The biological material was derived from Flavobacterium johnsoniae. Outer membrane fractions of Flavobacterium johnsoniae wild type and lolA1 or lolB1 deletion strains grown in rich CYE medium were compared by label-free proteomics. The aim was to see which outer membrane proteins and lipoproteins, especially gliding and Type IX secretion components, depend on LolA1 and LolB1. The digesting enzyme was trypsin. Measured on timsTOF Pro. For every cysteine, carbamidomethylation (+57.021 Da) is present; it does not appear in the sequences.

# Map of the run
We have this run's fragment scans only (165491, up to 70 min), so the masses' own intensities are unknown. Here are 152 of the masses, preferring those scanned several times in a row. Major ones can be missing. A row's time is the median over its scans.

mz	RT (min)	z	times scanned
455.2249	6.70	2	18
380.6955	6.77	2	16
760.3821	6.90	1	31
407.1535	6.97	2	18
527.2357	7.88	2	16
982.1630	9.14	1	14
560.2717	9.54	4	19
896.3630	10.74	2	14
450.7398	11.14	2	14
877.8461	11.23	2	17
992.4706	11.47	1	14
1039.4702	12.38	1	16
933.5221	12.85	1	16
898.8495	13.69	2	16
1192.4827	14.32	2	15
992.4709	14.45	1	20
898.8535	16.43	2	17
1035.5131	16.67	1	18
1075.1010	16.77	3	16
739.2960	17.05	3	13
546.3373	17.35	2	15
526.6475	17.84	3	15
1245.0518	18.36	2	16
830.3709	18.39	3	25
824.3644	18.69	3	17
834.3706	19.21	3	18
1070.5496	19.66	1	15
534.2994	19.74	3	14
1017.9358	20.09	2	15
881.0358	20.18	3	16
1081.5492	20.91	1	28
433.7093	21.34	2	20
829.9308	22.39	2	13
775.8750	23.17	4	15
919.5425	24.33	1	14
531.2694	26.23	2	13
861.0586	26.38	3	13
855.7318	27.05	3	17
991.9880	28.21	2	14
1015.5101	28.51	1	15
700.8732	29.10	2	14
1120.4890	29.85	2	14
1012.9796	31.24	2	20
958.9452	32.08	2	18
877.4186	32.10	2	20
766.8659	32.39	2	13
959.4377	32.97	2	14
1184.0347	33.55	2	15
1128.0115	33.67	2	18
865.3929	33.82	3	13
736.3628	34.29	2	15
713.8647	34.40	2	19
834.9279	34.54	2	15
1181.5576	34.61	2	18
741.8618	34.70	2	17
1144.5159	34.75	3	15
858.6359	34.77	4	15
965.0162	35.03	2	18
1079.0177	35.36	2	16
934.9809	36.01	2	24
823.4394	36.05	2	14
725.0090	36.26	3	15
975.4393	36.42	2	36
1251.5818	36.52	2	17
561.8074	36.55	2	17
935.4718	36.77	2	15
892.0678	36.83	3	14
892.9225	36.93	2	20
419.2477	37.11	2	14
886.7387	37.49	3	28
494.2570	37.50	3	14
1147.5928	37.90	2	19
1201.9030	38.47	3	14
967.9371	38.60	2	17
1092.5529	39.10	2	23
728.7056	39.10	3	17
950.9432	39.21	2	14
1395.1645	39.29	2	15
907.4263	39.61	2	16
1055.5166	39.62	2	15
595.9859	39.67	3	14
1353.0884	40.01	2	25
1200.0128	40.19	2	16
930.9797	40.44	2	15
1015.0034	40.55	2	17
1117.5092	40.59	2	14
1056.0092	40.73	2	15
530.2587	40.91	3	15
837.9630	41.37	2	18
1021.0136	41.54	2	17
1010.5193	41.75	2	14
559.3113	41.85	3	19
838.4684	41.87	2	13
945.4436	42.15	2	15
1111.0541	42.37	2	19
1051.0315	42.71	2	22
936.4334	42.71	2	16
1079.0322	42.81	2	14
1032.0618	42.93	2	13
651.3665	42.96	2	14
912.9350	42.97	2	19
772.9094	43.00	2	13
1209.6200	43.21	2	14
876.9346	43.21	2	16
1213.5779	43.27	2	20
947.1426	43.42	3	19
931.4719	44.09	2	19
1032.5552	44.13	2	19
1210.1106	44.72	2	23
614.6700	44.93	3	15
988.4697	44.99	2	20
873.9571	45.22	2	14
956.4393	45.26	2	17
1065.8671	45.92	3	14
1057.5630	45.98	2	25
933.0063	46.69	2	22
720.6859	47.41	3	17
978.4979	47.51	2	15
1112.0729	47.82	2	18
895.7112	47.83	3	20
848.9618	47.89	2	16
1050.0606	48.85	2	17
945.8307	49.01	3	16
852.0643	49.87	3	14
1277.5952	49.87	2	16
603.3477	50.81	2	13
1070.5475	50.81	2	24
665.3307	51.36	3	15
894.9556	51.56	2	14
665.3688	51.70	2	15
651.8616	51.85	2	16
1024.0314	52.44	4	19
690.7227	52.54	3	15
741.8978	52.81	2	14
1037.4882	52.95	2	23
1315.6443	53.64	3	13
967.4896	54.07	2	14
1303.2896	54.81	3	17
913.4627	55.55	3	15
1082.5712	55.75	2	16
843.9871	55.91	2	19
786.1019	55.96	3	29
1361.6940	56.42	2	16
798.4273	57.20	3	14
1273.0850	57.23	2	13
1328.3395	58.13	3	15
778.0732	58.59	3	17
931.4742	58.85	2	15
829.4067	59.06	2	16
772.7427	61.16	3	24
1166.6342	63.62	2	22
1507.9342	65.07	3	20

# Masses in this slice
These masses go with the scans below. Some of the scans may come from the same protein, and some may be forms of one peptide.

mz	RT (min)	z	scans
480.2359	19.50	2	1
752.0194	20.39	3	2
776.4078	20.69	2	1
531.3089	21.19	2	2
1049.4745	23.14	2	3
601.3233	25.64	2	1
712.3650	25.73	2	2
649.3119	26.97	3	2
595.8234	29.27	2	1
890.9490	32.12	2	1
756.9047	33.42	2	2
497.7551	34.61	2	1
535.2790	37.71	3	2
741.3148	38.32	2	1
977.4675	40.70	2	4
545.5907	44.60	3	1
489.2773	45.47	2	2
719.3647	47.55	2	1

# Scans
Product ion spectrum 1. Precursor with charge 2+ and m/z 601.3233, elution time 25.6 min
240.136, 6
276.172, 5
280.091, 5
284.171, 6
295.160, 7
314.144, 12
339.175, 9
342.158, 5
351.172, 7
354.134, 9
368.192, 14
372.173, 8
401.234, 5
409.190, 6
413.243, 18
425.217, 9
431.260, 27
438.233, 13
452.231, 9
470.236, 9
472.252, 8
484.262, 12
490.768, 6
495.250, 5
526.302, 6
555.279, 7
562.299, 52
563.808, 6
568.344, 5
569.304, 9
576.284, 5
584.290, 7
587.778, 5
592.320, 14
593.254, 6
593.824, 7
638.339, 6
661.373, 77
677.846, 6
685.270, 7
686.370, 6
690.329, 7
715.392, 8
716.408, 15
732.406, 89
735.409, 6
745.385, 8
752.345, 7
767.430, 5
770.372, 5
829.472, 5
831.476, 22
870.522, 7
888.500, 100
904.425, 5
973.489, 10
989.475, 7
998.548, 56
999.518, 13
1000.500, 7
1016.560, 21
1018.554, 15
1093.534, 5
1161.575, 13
First choice: GQQGVAVMINGK - 99%
From: TonB-dependent receptor (Fjoh_1515, A5FJS9)
Fragment annotation: 431.260 (y(4)), 562.299 (y(5)), 661.373 (y(6)), 732.406 (y(7)), 831.476 (y(8)), 888.500 (y(9)), 1016.560 (y(10)), 314.144 (b(3)), 470.236 (b(5)), 715.392 (y(7)-NH3), 999.518 (y(10)-NH3), 354.134 (b(4)-NH3), 452.231 (b(5)-H2O), 592.320 (p-H2O++)

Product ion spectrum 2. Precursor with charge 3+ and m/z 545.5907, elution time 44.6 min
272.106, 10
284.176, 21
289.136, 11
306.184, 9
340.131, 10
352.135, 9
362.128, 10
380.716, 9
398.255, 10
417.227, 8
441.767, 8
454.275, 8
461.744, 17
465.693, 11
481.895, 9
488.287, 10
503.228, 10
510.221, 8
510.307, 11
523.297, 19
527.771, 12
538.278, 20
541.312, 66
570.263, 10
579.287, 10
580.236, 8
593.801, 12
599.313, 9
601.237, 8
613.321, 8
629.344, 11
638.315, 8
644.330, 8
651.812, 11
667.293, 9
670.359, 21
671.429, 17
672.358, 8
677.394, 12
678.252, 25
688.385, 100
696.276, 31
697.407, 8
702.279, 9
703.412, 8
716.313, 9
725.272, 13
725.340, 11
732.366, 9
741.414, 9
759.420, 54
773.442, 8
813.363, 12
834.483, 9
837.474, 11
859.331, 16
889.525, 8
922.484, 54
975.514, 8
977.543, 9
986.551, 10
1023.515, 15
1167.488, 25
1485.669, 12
First choice: WFDYTYAFSGLHK - 99%
From: TonB-dependent receptor (Fjoh_1515, A5FJS9)
Fragment annotation: 284.176 (y(2)), 454.275 (y(4)), 541.312 (y(5)), 688.385 (y(6)), 759.420 (y(7)), 922.484 (y(8)), 461.744 (y(8)++), 593.801 (y(10)++), 523.297 (y(5)-H2O), 741.414 (y(7)-H2O)

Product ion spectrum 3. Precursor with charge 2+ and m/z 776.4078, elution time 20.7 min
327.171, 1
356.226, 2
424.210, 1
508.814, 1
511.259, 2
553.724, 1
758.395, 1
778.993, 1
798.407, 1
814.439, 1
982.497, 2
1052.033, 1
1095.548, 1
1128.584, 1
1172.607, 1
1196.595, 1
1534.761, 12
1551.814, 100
First choice: KNITNSGVNLSYNK - 90%
From: TonB-dependent receptor (Fjoh_1515, A5FJS9)
Fragment annotation: 511.259 (y(4)), 1095.548 (y(10)), 1196.595 (y(11)), 356.226 (b(3)), 814.439 (b(8)), 1128.584 (b(11)), 1551.814 (p)

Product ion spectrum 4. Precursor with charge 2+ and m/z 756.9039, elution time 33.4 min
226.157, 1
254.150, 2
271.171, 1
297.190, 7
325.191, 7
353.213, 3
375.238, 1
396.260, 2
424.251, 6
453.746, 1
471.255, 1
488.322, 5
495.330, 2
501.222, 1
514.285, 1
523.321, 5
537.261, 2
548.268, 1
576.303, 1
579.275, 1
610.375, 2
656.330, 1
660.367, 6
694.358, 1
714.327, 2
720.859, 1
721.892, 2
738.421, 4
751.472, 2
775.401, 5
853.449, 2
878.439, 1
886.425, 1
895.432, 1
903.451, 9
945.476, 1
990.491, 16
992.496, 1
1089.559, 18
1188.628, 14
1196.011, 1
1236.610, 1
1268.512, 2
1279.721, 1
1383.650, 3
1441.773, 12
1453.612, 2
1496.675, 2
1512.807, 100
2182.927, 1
First choice: APGVVVSQDGDLSIR - 99%
From: TonB-dependent receptor (Fjoh_1515, A5FJS9)
Fragment annotation: 375.238 (y(3)), 488.322 (y(4)), 660.367 (y(6)), 775.401 (y(7)), 903.451 (y(8)), 990.491 (y(9)), 1089.559 (y(10)), 1188.628 (y(11)), 1441.773 (y(14)), 325.191 (b(4)), 424.251 (b(5)), 523.321 (b(6)), 738.421 (b(8)), 853.449 (b(9)), 886.425 (y(8)-NH3), 396.260 (a(5)), 495.330 (a(6)), 1512.807 (p), 254.150 (PGV internal)

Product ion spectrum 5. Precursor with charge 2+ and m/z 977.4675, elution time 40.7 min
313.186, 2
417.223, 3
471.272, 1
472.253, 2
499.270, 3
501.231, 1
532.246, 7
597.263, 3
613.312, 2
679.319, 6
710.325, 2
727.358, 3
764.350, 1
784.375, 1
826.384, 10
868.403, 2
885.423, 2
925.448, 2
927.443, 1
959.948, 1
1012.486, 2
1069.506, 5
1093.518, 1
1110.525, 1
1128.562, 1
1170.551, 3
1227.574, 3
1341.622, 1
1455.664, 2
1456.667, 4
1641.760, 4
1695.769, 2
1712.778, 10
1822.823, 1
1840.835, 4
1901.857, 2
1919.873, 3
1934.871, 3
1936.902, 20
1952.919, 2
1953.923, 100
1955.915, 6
First choice: no reliable match

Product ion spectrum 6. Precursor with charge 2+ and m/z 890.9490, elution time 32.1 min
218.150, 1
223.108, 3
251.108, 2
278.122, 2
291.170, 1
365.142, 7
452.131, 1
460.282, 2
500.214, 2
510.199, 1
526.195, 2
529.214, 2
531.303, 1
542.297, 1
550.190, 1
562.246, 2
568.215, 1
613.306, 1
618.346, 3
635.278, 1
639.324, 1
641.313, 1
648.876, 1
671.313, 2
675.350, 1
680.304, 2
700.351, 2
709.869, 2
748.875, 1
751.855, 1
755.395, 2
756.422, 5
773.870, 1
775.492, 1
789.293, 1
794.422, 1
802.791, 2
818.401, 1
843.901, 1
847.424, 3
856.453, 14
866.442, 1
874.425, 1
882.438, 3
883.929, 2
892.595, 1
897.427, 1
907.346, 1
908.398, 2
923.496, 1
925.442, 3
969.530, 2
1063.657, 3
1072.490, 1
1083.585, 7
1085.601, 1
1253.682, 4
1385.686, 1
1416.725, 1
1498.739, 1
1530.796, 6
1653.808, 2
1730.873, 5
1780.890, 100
First choice: SYNYGLNITHSAELAK - 99%
From: TonB-dependent receptor (Fjoh_1515, A5FJS9)
Fragment annotation: 218.150 (y(2)), 460.282 (y(4)), 618.346 (y(6)), 755.395 (y(7)), 856.453 (y(8)), 969.530 (y(9)), 1083.585 (y(10)), 542.297 (y(10)++), 1253.682 (y(12)), 1416.725 (y(13)), 1530.796 (y(14)), 847.424 (y(15)++), 365.142 (b(3)), 925.442 (b(8)), 700.351 (y(13)-NH3++), 510.199 (b(4)-H2O), 568.215 (b(5)-NH3), 680.304 (b(6)-H2O), 908.398 (b(8)-NH3), 773.870 (b(14)-NH3++), 223.108 (a(2)), 882.438 (p-NH3++), 1780.890 (p)

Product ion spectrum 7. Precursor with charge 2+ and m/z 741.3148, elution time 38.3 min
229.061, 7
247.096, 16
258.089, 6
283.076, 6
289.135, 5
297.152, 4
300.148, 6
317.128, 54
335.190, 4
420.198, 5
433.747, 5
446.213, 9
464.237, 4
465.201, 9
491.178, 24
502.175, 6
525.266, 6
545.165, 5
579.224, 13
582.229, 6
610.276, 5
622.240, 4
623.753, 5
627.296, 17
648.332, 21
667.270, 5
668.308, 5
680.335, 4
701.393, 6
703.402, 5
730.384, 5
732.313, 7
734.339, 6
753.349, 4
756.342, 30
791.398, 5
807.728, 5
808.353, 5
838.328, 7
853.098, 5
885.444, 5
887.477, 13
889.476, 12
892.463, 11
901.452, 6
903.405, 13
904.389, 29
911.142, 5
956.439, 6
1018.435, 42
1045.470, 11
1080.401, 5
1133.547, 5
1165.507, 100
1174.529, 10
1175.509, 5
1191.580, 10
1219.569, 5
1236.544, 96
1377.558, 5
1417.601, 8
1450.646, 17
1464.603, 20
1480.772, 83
First choice: NMAFDFEYETSK - 99%
From: TonB-dependent receptor (Fjoh_1515, A5FJS9)
Fragment annotation: 335.190 (y(3)), 464.237 (y(4)), 627.296 (y(5)), 756.342 (y(6)), 903.405 (y(7)), 1018.435 (y(8)), 1165.507 (y(9)), 1236.544 (y(10)), 317.128 (b(3)), 579.224 (b(5)), 610.276 (y(5)-NH3), 229.061 (b(2)-NH3), 289.135 (a(3)), 732.313 (p-H2O++)

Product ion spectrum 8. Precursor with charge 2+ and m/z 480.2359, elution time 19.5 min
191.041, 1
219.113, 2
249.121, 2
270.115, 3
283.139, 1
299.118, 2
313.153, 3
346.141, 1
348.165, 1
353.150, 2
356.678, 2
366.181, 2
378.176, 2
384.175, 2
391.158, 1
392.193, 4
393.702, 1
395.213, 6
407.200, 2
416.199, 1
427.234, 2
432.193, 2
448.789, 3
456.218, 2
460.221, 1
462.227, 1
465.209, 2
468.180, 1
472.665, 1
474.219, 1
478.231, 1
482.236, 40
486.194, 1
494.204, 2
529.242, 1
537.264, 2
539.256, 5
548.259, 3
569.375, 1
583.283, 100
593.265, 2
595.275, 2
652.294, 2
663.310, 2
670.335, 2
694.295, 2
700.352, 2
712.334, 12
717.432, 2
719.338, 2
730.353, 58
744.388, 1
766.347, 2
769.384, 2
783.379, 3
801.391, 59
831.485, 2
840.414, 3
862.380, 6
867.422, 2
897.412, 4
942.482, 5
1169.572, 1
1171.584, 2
First choice: GTAFTSYGR - 99%
From: TonB-dependent receptor (Fjoh_1515, A5FJS9)
Fragment annotation: 482.236 (y(4)), 583.283 (y(5)), 730.353 (y(6)), 801.391 (y(7)), 478.231 (b(5)), 378.176 (y(3)-NH3), 465.209 (y(4)-NH3), 283.139 (y(5)-H2O++), 356.678 (y(6)-H2O++), 783.379 (y(7)-H2O), 392.193 (y(7)-H2O++), 460.221 (b(5)-H2O), 219.113 (AF internal)

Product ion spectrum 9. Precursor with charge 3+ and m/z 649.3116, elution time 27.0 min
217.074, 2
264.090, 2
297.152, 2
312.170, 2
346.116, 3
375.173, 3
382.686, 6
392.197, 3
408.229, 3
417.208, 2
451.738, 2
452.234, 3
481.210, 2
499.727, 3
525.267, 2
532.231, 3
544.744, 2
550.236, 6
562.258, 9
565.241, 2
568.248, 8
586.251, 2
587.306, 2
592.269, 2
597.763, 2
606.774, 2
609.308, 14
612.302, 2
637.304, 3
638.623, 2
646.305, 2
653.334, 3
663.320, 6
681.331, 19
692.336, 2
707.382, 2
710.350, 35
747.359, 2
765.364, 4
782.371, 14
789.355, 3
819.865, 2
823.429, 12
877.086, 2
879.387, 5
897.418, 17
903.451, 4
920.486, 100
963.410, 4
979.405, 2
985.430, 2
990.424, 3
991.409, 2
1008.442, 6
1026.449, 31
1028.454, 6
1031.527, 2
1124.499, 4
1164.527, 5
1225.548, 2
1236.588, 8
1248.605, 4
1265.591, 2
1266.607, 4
First choice: NHQTSITDEPLTSNNFK - 98%
From: TonB-dependent receptor (Fjoh_1515, A5FJS9)
Fragment annotation: 408.229 (y(3)), 609.308 (y(5)), 710.350 (y(6)), 823.429 (y(7)), 920.486 (y(8)), 525.267 (y(9)++), 1265.591 (y(11)), 481.210 (b(4)), 568.248 (b(5)), 681.331 (b(6)), 782.371 (b(7)), 897.418 (b(8)), 1026.449 (b(9)), 562.258 (b(10)++), 1236.588 (b(11)), 592.269 (y(5)-NH3), 692.336 (y(6)-H2O), 903.451 (y(8)-NH3), 451.738 (y(8)-H2O++), 452.234 (y(8)-NH3++), 1031.527 (y(9)-H2O), 550.236 (b(5)-H2O), 663.320 (b(6)-H2O), 765.364 (b(7)-NH3), 382.686 (b(7)-H2O++), 879.387 (b(8)-H2O), 1008.442 (b(9)-H2O), 653.334 (a(6))

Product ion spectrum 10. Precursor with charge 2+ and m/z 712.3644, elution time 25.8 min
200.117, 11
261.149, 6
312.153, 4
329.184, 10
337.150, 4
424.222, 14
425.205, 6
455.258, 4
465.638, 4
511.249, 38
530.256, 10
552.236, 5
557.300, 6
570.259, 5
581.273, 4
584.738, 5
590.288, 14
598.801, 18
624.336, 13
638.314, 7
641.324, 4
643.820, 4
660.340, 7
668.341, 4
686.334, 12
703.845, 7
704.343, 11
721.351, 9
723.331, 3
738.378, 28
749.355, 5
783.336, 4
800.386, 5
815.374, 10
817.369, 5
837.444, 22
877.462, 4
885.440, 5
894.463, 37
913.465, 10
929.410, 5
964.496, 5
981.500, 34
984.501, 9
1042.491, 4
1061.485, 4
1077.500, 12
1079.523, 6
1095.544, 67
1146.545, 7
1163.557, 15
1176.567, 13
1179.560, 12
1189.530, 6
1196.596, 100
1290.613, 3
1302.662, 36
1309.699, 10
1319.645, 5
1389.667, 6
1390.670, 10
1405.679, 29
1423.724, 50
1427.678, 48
Relative to scan 3, this peptide measures about 128.09 Da lighter. Recurring here: scan 3's y(4), y(10) and y(11).
First choice: NITNSGVNLSYNK - 99%
From: TonB-dependent receptor (Fjoh_1515, A5FJS9)
Fragment annotation: 424.222 (y(3)), 511.249 (y(4)), 624.336 (y(5)), 738.378 (y(6)), 837.444 (y(7)), 894.463 (y(8)), 981.500 (y(9)), 1095.544 (y(10)), 1196.596 (y(11)), 598.801 (y(11)++), 1309.699 (y(12)), 329.184 (b(3)), 530.256 (b(5)), 686.334 (b(7)), 800.386 (b(8)), 913.465 (b(9)), 1163.557 (b(11)), 721.351 (y(6)-NH3), 1179.560 (y(11)-NH3), 590.288 (y(11)-NH3++), 312.153 (b(3)-NH3), 570.259 (b(6)-NH3), 668.341 (b(7)-H2O), 1146.545 (b(11)-NH3), 703.845 (p-NH3++), 1423.724 (p), 704.343 (p-NH3++ M+1)

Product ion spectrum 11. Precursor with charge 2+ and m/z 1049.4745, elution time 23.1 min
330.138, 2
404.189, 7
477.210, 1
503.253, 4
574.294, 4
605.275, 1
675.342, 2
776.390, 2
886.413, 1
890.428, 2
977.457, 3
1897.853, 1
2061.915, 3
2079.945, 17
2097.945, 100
First choice: SNQFQSSNDLSNTTAVNDR - 99%
From: TonB-dependent receptor (Fjoh_1515, A5FJS9)
Fragment annotation: 404.189 (y(3)), 503.253 (y(4)), 574.294 (y(5)), 675.342 (y(6)), 776.390 (y(7)), 890.428 (y(8)), 977.457 (y(9)), 330.138 (b(3)), 477.210 (b(4)), 605.275 (b(5)), 2097.945 (p)

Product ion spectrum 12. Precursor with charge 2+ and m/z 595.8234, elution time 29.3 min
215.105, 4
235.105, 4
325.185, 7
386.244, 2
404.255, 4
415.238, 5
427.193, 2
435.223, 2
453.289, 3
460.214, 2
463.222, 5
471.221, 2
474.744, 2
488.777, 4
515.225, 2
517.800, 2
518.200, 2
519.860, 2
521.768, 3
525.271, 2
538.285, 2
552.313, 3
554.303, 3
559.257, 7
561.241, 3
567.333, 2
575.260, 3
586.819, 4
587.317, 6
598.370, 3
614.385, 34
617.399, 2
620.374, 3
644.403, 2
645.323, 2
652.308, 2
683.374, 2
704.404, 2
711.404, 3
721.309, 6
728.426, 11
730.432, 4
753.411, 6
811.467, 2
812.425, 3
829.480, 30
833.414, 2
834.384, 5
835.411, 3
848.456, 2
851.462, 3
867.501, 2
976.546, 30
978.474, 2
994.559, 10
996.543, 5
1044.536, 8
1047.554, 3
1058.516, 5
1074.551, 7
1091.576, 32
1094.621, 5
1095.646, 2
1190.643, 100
First choice: VDFTNPLKEK - 99%
From: TonB-dependent receptor (Fjoh_1515, A5FJS9)
Fragment annotation: 404.255 (y(3)), 614.385 (y(5)), 728.426 (y(6)), 829.480 (y(7)), 415.238 (y(7)++), 976.546 (y(8)), 488.777 (y(8)++), 1091.576 (y(9)), 215.105 (b(2)), 463.222 (b(4)), 1044.536 (b(9)), 386.244 (y(3)-H2O), 711.404 (y(6)-NH3), 811.467 (y(7)-H2O), 1074.551 (y(9)-NH3), 559.257 (b(5)-H2O), 435.223 (a(4)), 586.819 (p-H2O++), 587.317 (p-NH3++), 1190.643 (p), 325.185 (NPL internal)

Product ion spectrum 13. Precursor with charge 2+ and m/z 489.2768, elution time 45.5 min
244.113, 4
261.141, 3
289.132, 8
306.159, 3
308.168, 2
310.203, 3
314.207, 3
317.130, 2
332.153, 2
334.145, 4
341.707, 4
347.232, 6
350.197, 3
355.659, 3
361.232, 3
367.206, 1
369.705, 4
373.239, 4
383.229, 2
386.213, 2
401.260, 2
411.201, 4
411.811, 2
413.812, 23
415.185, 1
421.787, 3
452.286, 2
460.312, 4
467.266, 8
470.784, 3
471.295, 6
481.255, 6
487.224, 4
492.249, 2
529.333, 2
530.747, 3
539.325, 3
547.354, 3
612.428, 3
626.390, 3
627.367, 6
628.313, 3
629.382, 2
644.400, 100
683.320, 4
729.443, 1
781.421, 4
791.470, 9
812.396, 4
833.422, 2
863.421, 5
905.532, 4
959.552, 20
First choice: WFPSLSLK - 99%
From: TonB-dependent receptor (Fjoh_1515, A5FJS9)
Fragment annotation: 347.232 (y(3)), 460.312 (y(4)), 547.354 (y(5)), 644.400 (y(6)), 791.470 (y(7)), 529.333 (y(5)-H2O), 626.390 (y(6)-H2O), 627.367 (y(6)-NH3), 306.159 (a(2)), 314.207 (LSL internal)

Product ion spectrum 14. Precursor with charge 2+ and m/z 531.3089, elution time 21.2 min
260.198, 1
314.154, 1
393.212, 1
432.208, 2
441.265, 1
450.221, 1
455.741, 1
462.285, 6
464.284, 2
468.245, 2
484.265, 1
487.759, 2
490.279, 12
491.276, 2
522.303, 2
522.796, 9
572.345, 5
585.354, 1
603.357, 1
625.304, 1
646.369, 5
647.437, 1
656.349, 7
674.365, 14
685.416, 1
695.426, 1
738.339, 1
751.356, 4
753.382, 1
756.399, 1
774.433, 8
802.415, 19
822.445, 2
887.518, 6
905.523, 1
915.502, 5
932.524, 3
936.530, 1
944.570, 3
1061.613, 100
First choice: RGYIPSQLK - 99%
From: TonB-dependent receptor (Fjoh_1515, A5FJS9)
Fragment annotation: 260.198 (y(2)), 572.345 (y(5)), 685.416 (y(6)), 905.523 (y(8)), 490.279 (b(4)), 674.365 (b(6)), 802.415 (b(7)), 915.502 (b(8)), 656.349 (b(6)-H2O), 462.285 (a(4)), 646.369 (a(6)), 774.433 (a(7)), 887.518 (a(8)), 522.303 (p-H2O++), 522.796 (p-NH3++), 1061.613 (p)

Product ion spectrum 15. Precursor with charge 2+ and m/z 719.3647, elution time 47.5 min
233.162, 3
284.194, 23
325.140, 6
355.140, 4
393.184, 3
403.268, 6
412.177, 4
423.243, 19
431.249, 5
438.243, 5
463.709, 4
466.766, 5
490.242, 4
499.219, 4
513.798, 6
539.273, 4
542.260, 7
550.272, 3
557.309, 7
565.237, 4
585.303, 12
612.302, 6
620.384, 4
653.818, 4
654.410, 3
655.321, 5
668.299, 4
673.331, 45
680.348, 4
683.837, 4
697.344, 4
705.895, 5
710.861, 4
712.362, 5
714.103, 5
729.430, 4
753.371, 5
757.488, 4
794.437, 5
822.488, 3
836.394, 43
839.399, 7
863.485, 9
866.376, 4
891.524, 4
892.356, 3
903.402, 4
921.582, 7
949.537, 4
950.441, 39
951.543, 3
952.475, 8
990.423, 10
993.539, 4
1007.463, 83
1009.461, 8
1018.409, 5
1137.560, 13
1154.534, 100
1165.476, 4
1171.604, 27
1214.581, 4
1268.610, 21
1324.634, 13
First choice: LGLFGNYSYTFR - 99%
From: TonB-dependent receptor (Fjoh_1515, A5FJS9)
Fragment annotation: 423.243 (y(3)), 673.331 (y(5)), 836.394 (y(6)), 950.441 (y(7)), 1007.463 (y(8)), 1154.534 (y(9)), 1324.634 (y(11)), 284.194 (b(3)), 655.321 (y(5)-H2O), 990.423 (y(8)-NH3), 653.818 (y(11)-H2O++), 585.303 (b(6)-NH3), 710.861 (p-NH3++), 499.219 (SYTF internal)

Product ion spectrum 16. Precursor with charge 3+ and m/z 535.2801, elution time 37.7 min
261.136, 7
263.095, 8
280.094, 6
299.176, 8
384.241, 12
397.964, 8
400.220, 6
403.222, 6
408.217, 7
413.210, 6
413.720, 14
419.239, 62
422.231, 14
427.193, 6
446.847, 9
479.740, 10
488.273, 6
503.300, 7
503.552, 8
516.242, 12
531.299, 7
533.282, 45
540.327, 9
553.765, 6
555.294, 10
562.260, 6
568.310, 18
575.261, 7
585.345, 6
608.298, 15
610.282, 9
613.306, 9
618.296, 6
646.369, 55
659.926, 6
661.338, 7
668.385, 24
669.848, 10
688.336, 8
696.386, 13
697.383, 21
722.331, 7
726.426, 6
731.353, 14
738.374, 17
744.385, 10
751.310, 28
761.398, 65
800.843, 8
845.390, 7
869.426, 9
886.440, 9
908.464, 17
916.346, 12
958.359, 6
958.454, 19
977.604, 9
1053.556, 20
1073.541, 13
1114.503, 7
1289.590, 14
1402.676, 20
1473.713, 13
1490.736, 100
First choice: INRPSQFDLNPFR - 99%
From: TonB-dependent receptor (Fjoh_1515, A5FJS9)
Fragment annotation: 419.239 (y(3)), 533.282 (y(4)), 646.369 (y(5)), 761.398 (y(6)), 908.464 (y(7)), 1490.736 (y(12)), 384.241 (b(3)), 568.310 (b(5)), 696.386 (b(6)), 422.231 (b(7)++), 479.740 (b(8)++), 553.765 (y(9)-NH3++), 1473.713 (y(12)-NH3), 413.720 (b(7)-NH3++), 1053.556 (b(9)-H2O), 540.327 (a(5)), 668.385 (a(6)), 688.336 (PSQFDL internal)

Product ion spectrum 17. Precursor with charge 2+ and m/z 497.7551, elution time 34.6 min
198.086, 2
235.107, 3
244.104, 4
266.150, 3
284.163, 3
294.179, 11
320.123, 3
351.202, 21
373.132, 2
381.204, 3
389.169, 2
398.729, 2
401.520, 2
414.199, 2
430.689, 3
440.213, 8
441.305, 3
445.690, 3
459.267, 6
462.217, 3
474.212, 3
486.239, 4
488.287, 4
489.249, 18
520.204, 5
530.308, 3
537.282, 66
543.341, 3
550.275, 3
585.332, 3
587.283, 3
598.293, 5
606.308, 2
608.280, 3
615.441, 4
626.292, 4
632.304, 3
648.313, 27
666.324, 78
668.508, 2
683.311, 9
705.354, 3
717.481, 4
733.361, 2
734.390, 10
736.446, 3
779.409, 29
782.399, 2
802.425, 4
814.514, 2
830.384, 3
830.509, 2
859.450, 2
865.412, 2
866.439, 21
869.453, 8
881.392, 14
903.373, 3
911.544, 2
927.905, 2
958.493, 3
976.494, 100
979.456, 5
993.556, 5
First choice: QSIEWGFK - 99%
From: TonB-dependent receptor (Fjoh_1515, A5FJS9)
Fragment annotation: 294.179 (y(2)), 351.202 (y(3)), 537.282 (y(4)), 666.324 (y(5)), 779.409 (y(6)), 866.439 (y(7)), 648.313 (y(5)-H2O), 381.204 (y(6)-H2O++), 198.086 (b(2)-H2O), 440.213 (b(4)-H2O), 626.292 (b(5)-H2O), 683.311 (b(6)-H2O), 830.384 (b(7)-H2O)

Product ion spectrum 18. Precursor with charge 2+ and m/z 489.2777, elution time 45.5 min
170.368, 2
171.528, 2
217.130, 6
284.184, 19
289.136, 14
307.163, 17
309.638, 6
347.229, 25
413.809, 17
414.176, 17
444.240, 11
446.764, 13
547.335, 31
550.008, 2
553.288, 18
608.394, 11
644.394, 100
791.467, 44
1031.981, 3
Same precursor as scan 13 and at about the same time. Shared peaks include that scan's y(3), y(6) and y(7).
First choice: WFPSLSLK - 99%
From: TonB-dependent receptor (Fjoh_1515, A5FJS9)
Fragment annotation: 347.229 (y(3)), 547.335 (y(5)), 644.394 (y(6)), 791.467 (y(7))

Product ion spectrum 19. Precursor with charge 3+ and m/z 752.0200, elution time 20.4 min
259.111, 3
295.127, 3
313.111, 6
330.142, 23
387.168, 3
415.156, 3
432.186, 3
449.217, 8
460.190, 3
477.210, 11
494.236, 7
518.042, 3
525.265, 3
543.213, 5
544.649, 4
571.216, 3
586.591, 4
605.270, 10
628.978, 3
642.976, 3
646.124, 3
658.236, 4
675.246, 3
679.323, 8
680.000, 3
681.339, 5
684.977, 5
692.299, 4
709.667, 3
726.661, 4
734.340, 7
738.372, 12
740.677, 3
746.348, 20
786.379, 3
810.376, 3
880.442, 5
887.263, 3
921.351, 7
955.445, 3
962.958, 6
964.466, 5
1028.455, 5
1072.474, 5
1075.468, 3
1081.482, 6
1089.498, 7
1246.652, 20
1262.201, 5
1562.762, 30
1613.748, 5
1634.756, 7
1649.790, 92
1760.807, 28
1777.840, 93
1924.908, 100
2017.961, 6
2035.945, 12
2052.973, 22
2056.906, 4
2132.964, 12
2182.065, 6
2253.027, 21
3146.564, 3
Against scan 11, the neutral mass is about 156.10 Da heavier. Recurring here: scan 11's b(3), b(4) and b(5).
First choice: SNQFQSSNDLSNTTAVNDRR - 90%
From: TonB-dependent receptor (Fjoh_1515, A5FJS9)
Fragment annotation: 1246.652 (y(11)), 681.339 (y(12)++), 738.372 (y(13)++), 1562.762 (y(14)), 1649.790 (y(15)), 1777.840 (y(16)), 1924.908 (y(17)), 962.958 (y(17)++), 2052.973 (y(18)), 330.142 (b(3)), 477.210 (b(4)), 605.270 (b(5)), 692.299 (b(6)), 1760.807 (y(16)-NH3), 2035.945 (y(18)-NH3), 313.111 (b(3)-NH3), 460.190 (b(4)-NH3), 449.217 (a(4)), 746.348 (p-NH3+++)

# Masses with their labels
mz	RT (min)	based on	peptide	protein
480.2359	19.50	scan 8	GTAFTSYGR	TonB-dependent receptor (A5FJS9)
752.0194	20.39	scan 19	SNQFQSSNDLSNTTAVNDRR	TonB-dependent receptor (A5FJS9)
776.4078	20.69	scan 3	KNITNSGVNLSYNK	TonB-dependent receptor (A5FJS9)
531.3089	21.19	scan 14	RGYIPSQLK	TonB-dependent receptor (A5FJS9)
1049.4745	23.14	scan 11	SNQFQSSNDLSNTTAVNDR	TonB-dependent receptor (A5FJS9)
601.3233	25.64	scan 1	GQQGVAVMINGK	TonB-dependent receptor (A5FJS9)
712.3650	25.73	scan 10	NITNSGVNLSYNK	TonB-dependent receptor (A5FJS9)
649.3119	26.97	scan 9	NHQTSITDEPLTSNNFK	TonB-dependent receptor (A5FJS9)
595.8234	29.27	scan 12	VDFTNPLKEK	TonB-dependent receptor (A5FJS9)
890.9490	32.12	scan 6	SYNYGLNITHSAELAK	TonB-dependent receptor (A5FJS9)
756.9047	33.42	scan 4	APGVVVSQDGDLSIR	TonB-dependent receptor (A5FJS9)
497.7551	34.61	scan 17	QSIEWGFK	TonB-dependent receptor (A5FJS9)
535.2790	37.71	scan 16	INRPSQFDLNPFR	TonB-dependent receptor (A5FJS9)
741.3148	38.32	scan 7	NMAFDFEYETSK	TonB-dependent receptor (A5FJS9)
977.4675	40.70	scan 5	unknown	-
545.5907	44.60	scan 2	WFDYTYAFSGLHK	TonB-dependent receptor (A5FJS9)
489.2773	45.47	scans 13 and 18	WFPSLSLK	TonB-dependent receptor (A5FJS9)
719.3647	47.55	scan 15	LGLFGNYSYTFR	TonB-dependent receptor (A5FJS9)

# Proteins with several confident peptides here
- Scans 1, 2, 3, 4, 6, 7, 8, 9, 10, 11, 12, 13, 14, 15, 16, 17, 18 and 19: 17 peptides of TonB-dependent receptor (Fjoh_1515, A5FJS9). These scans cover residues 76-102, 159-167, 170-183, 186-197, 222-238, 293-305, 312-323, 326-353, 359-376, 457-464, 481-493 and 562-577 of its 705 residues.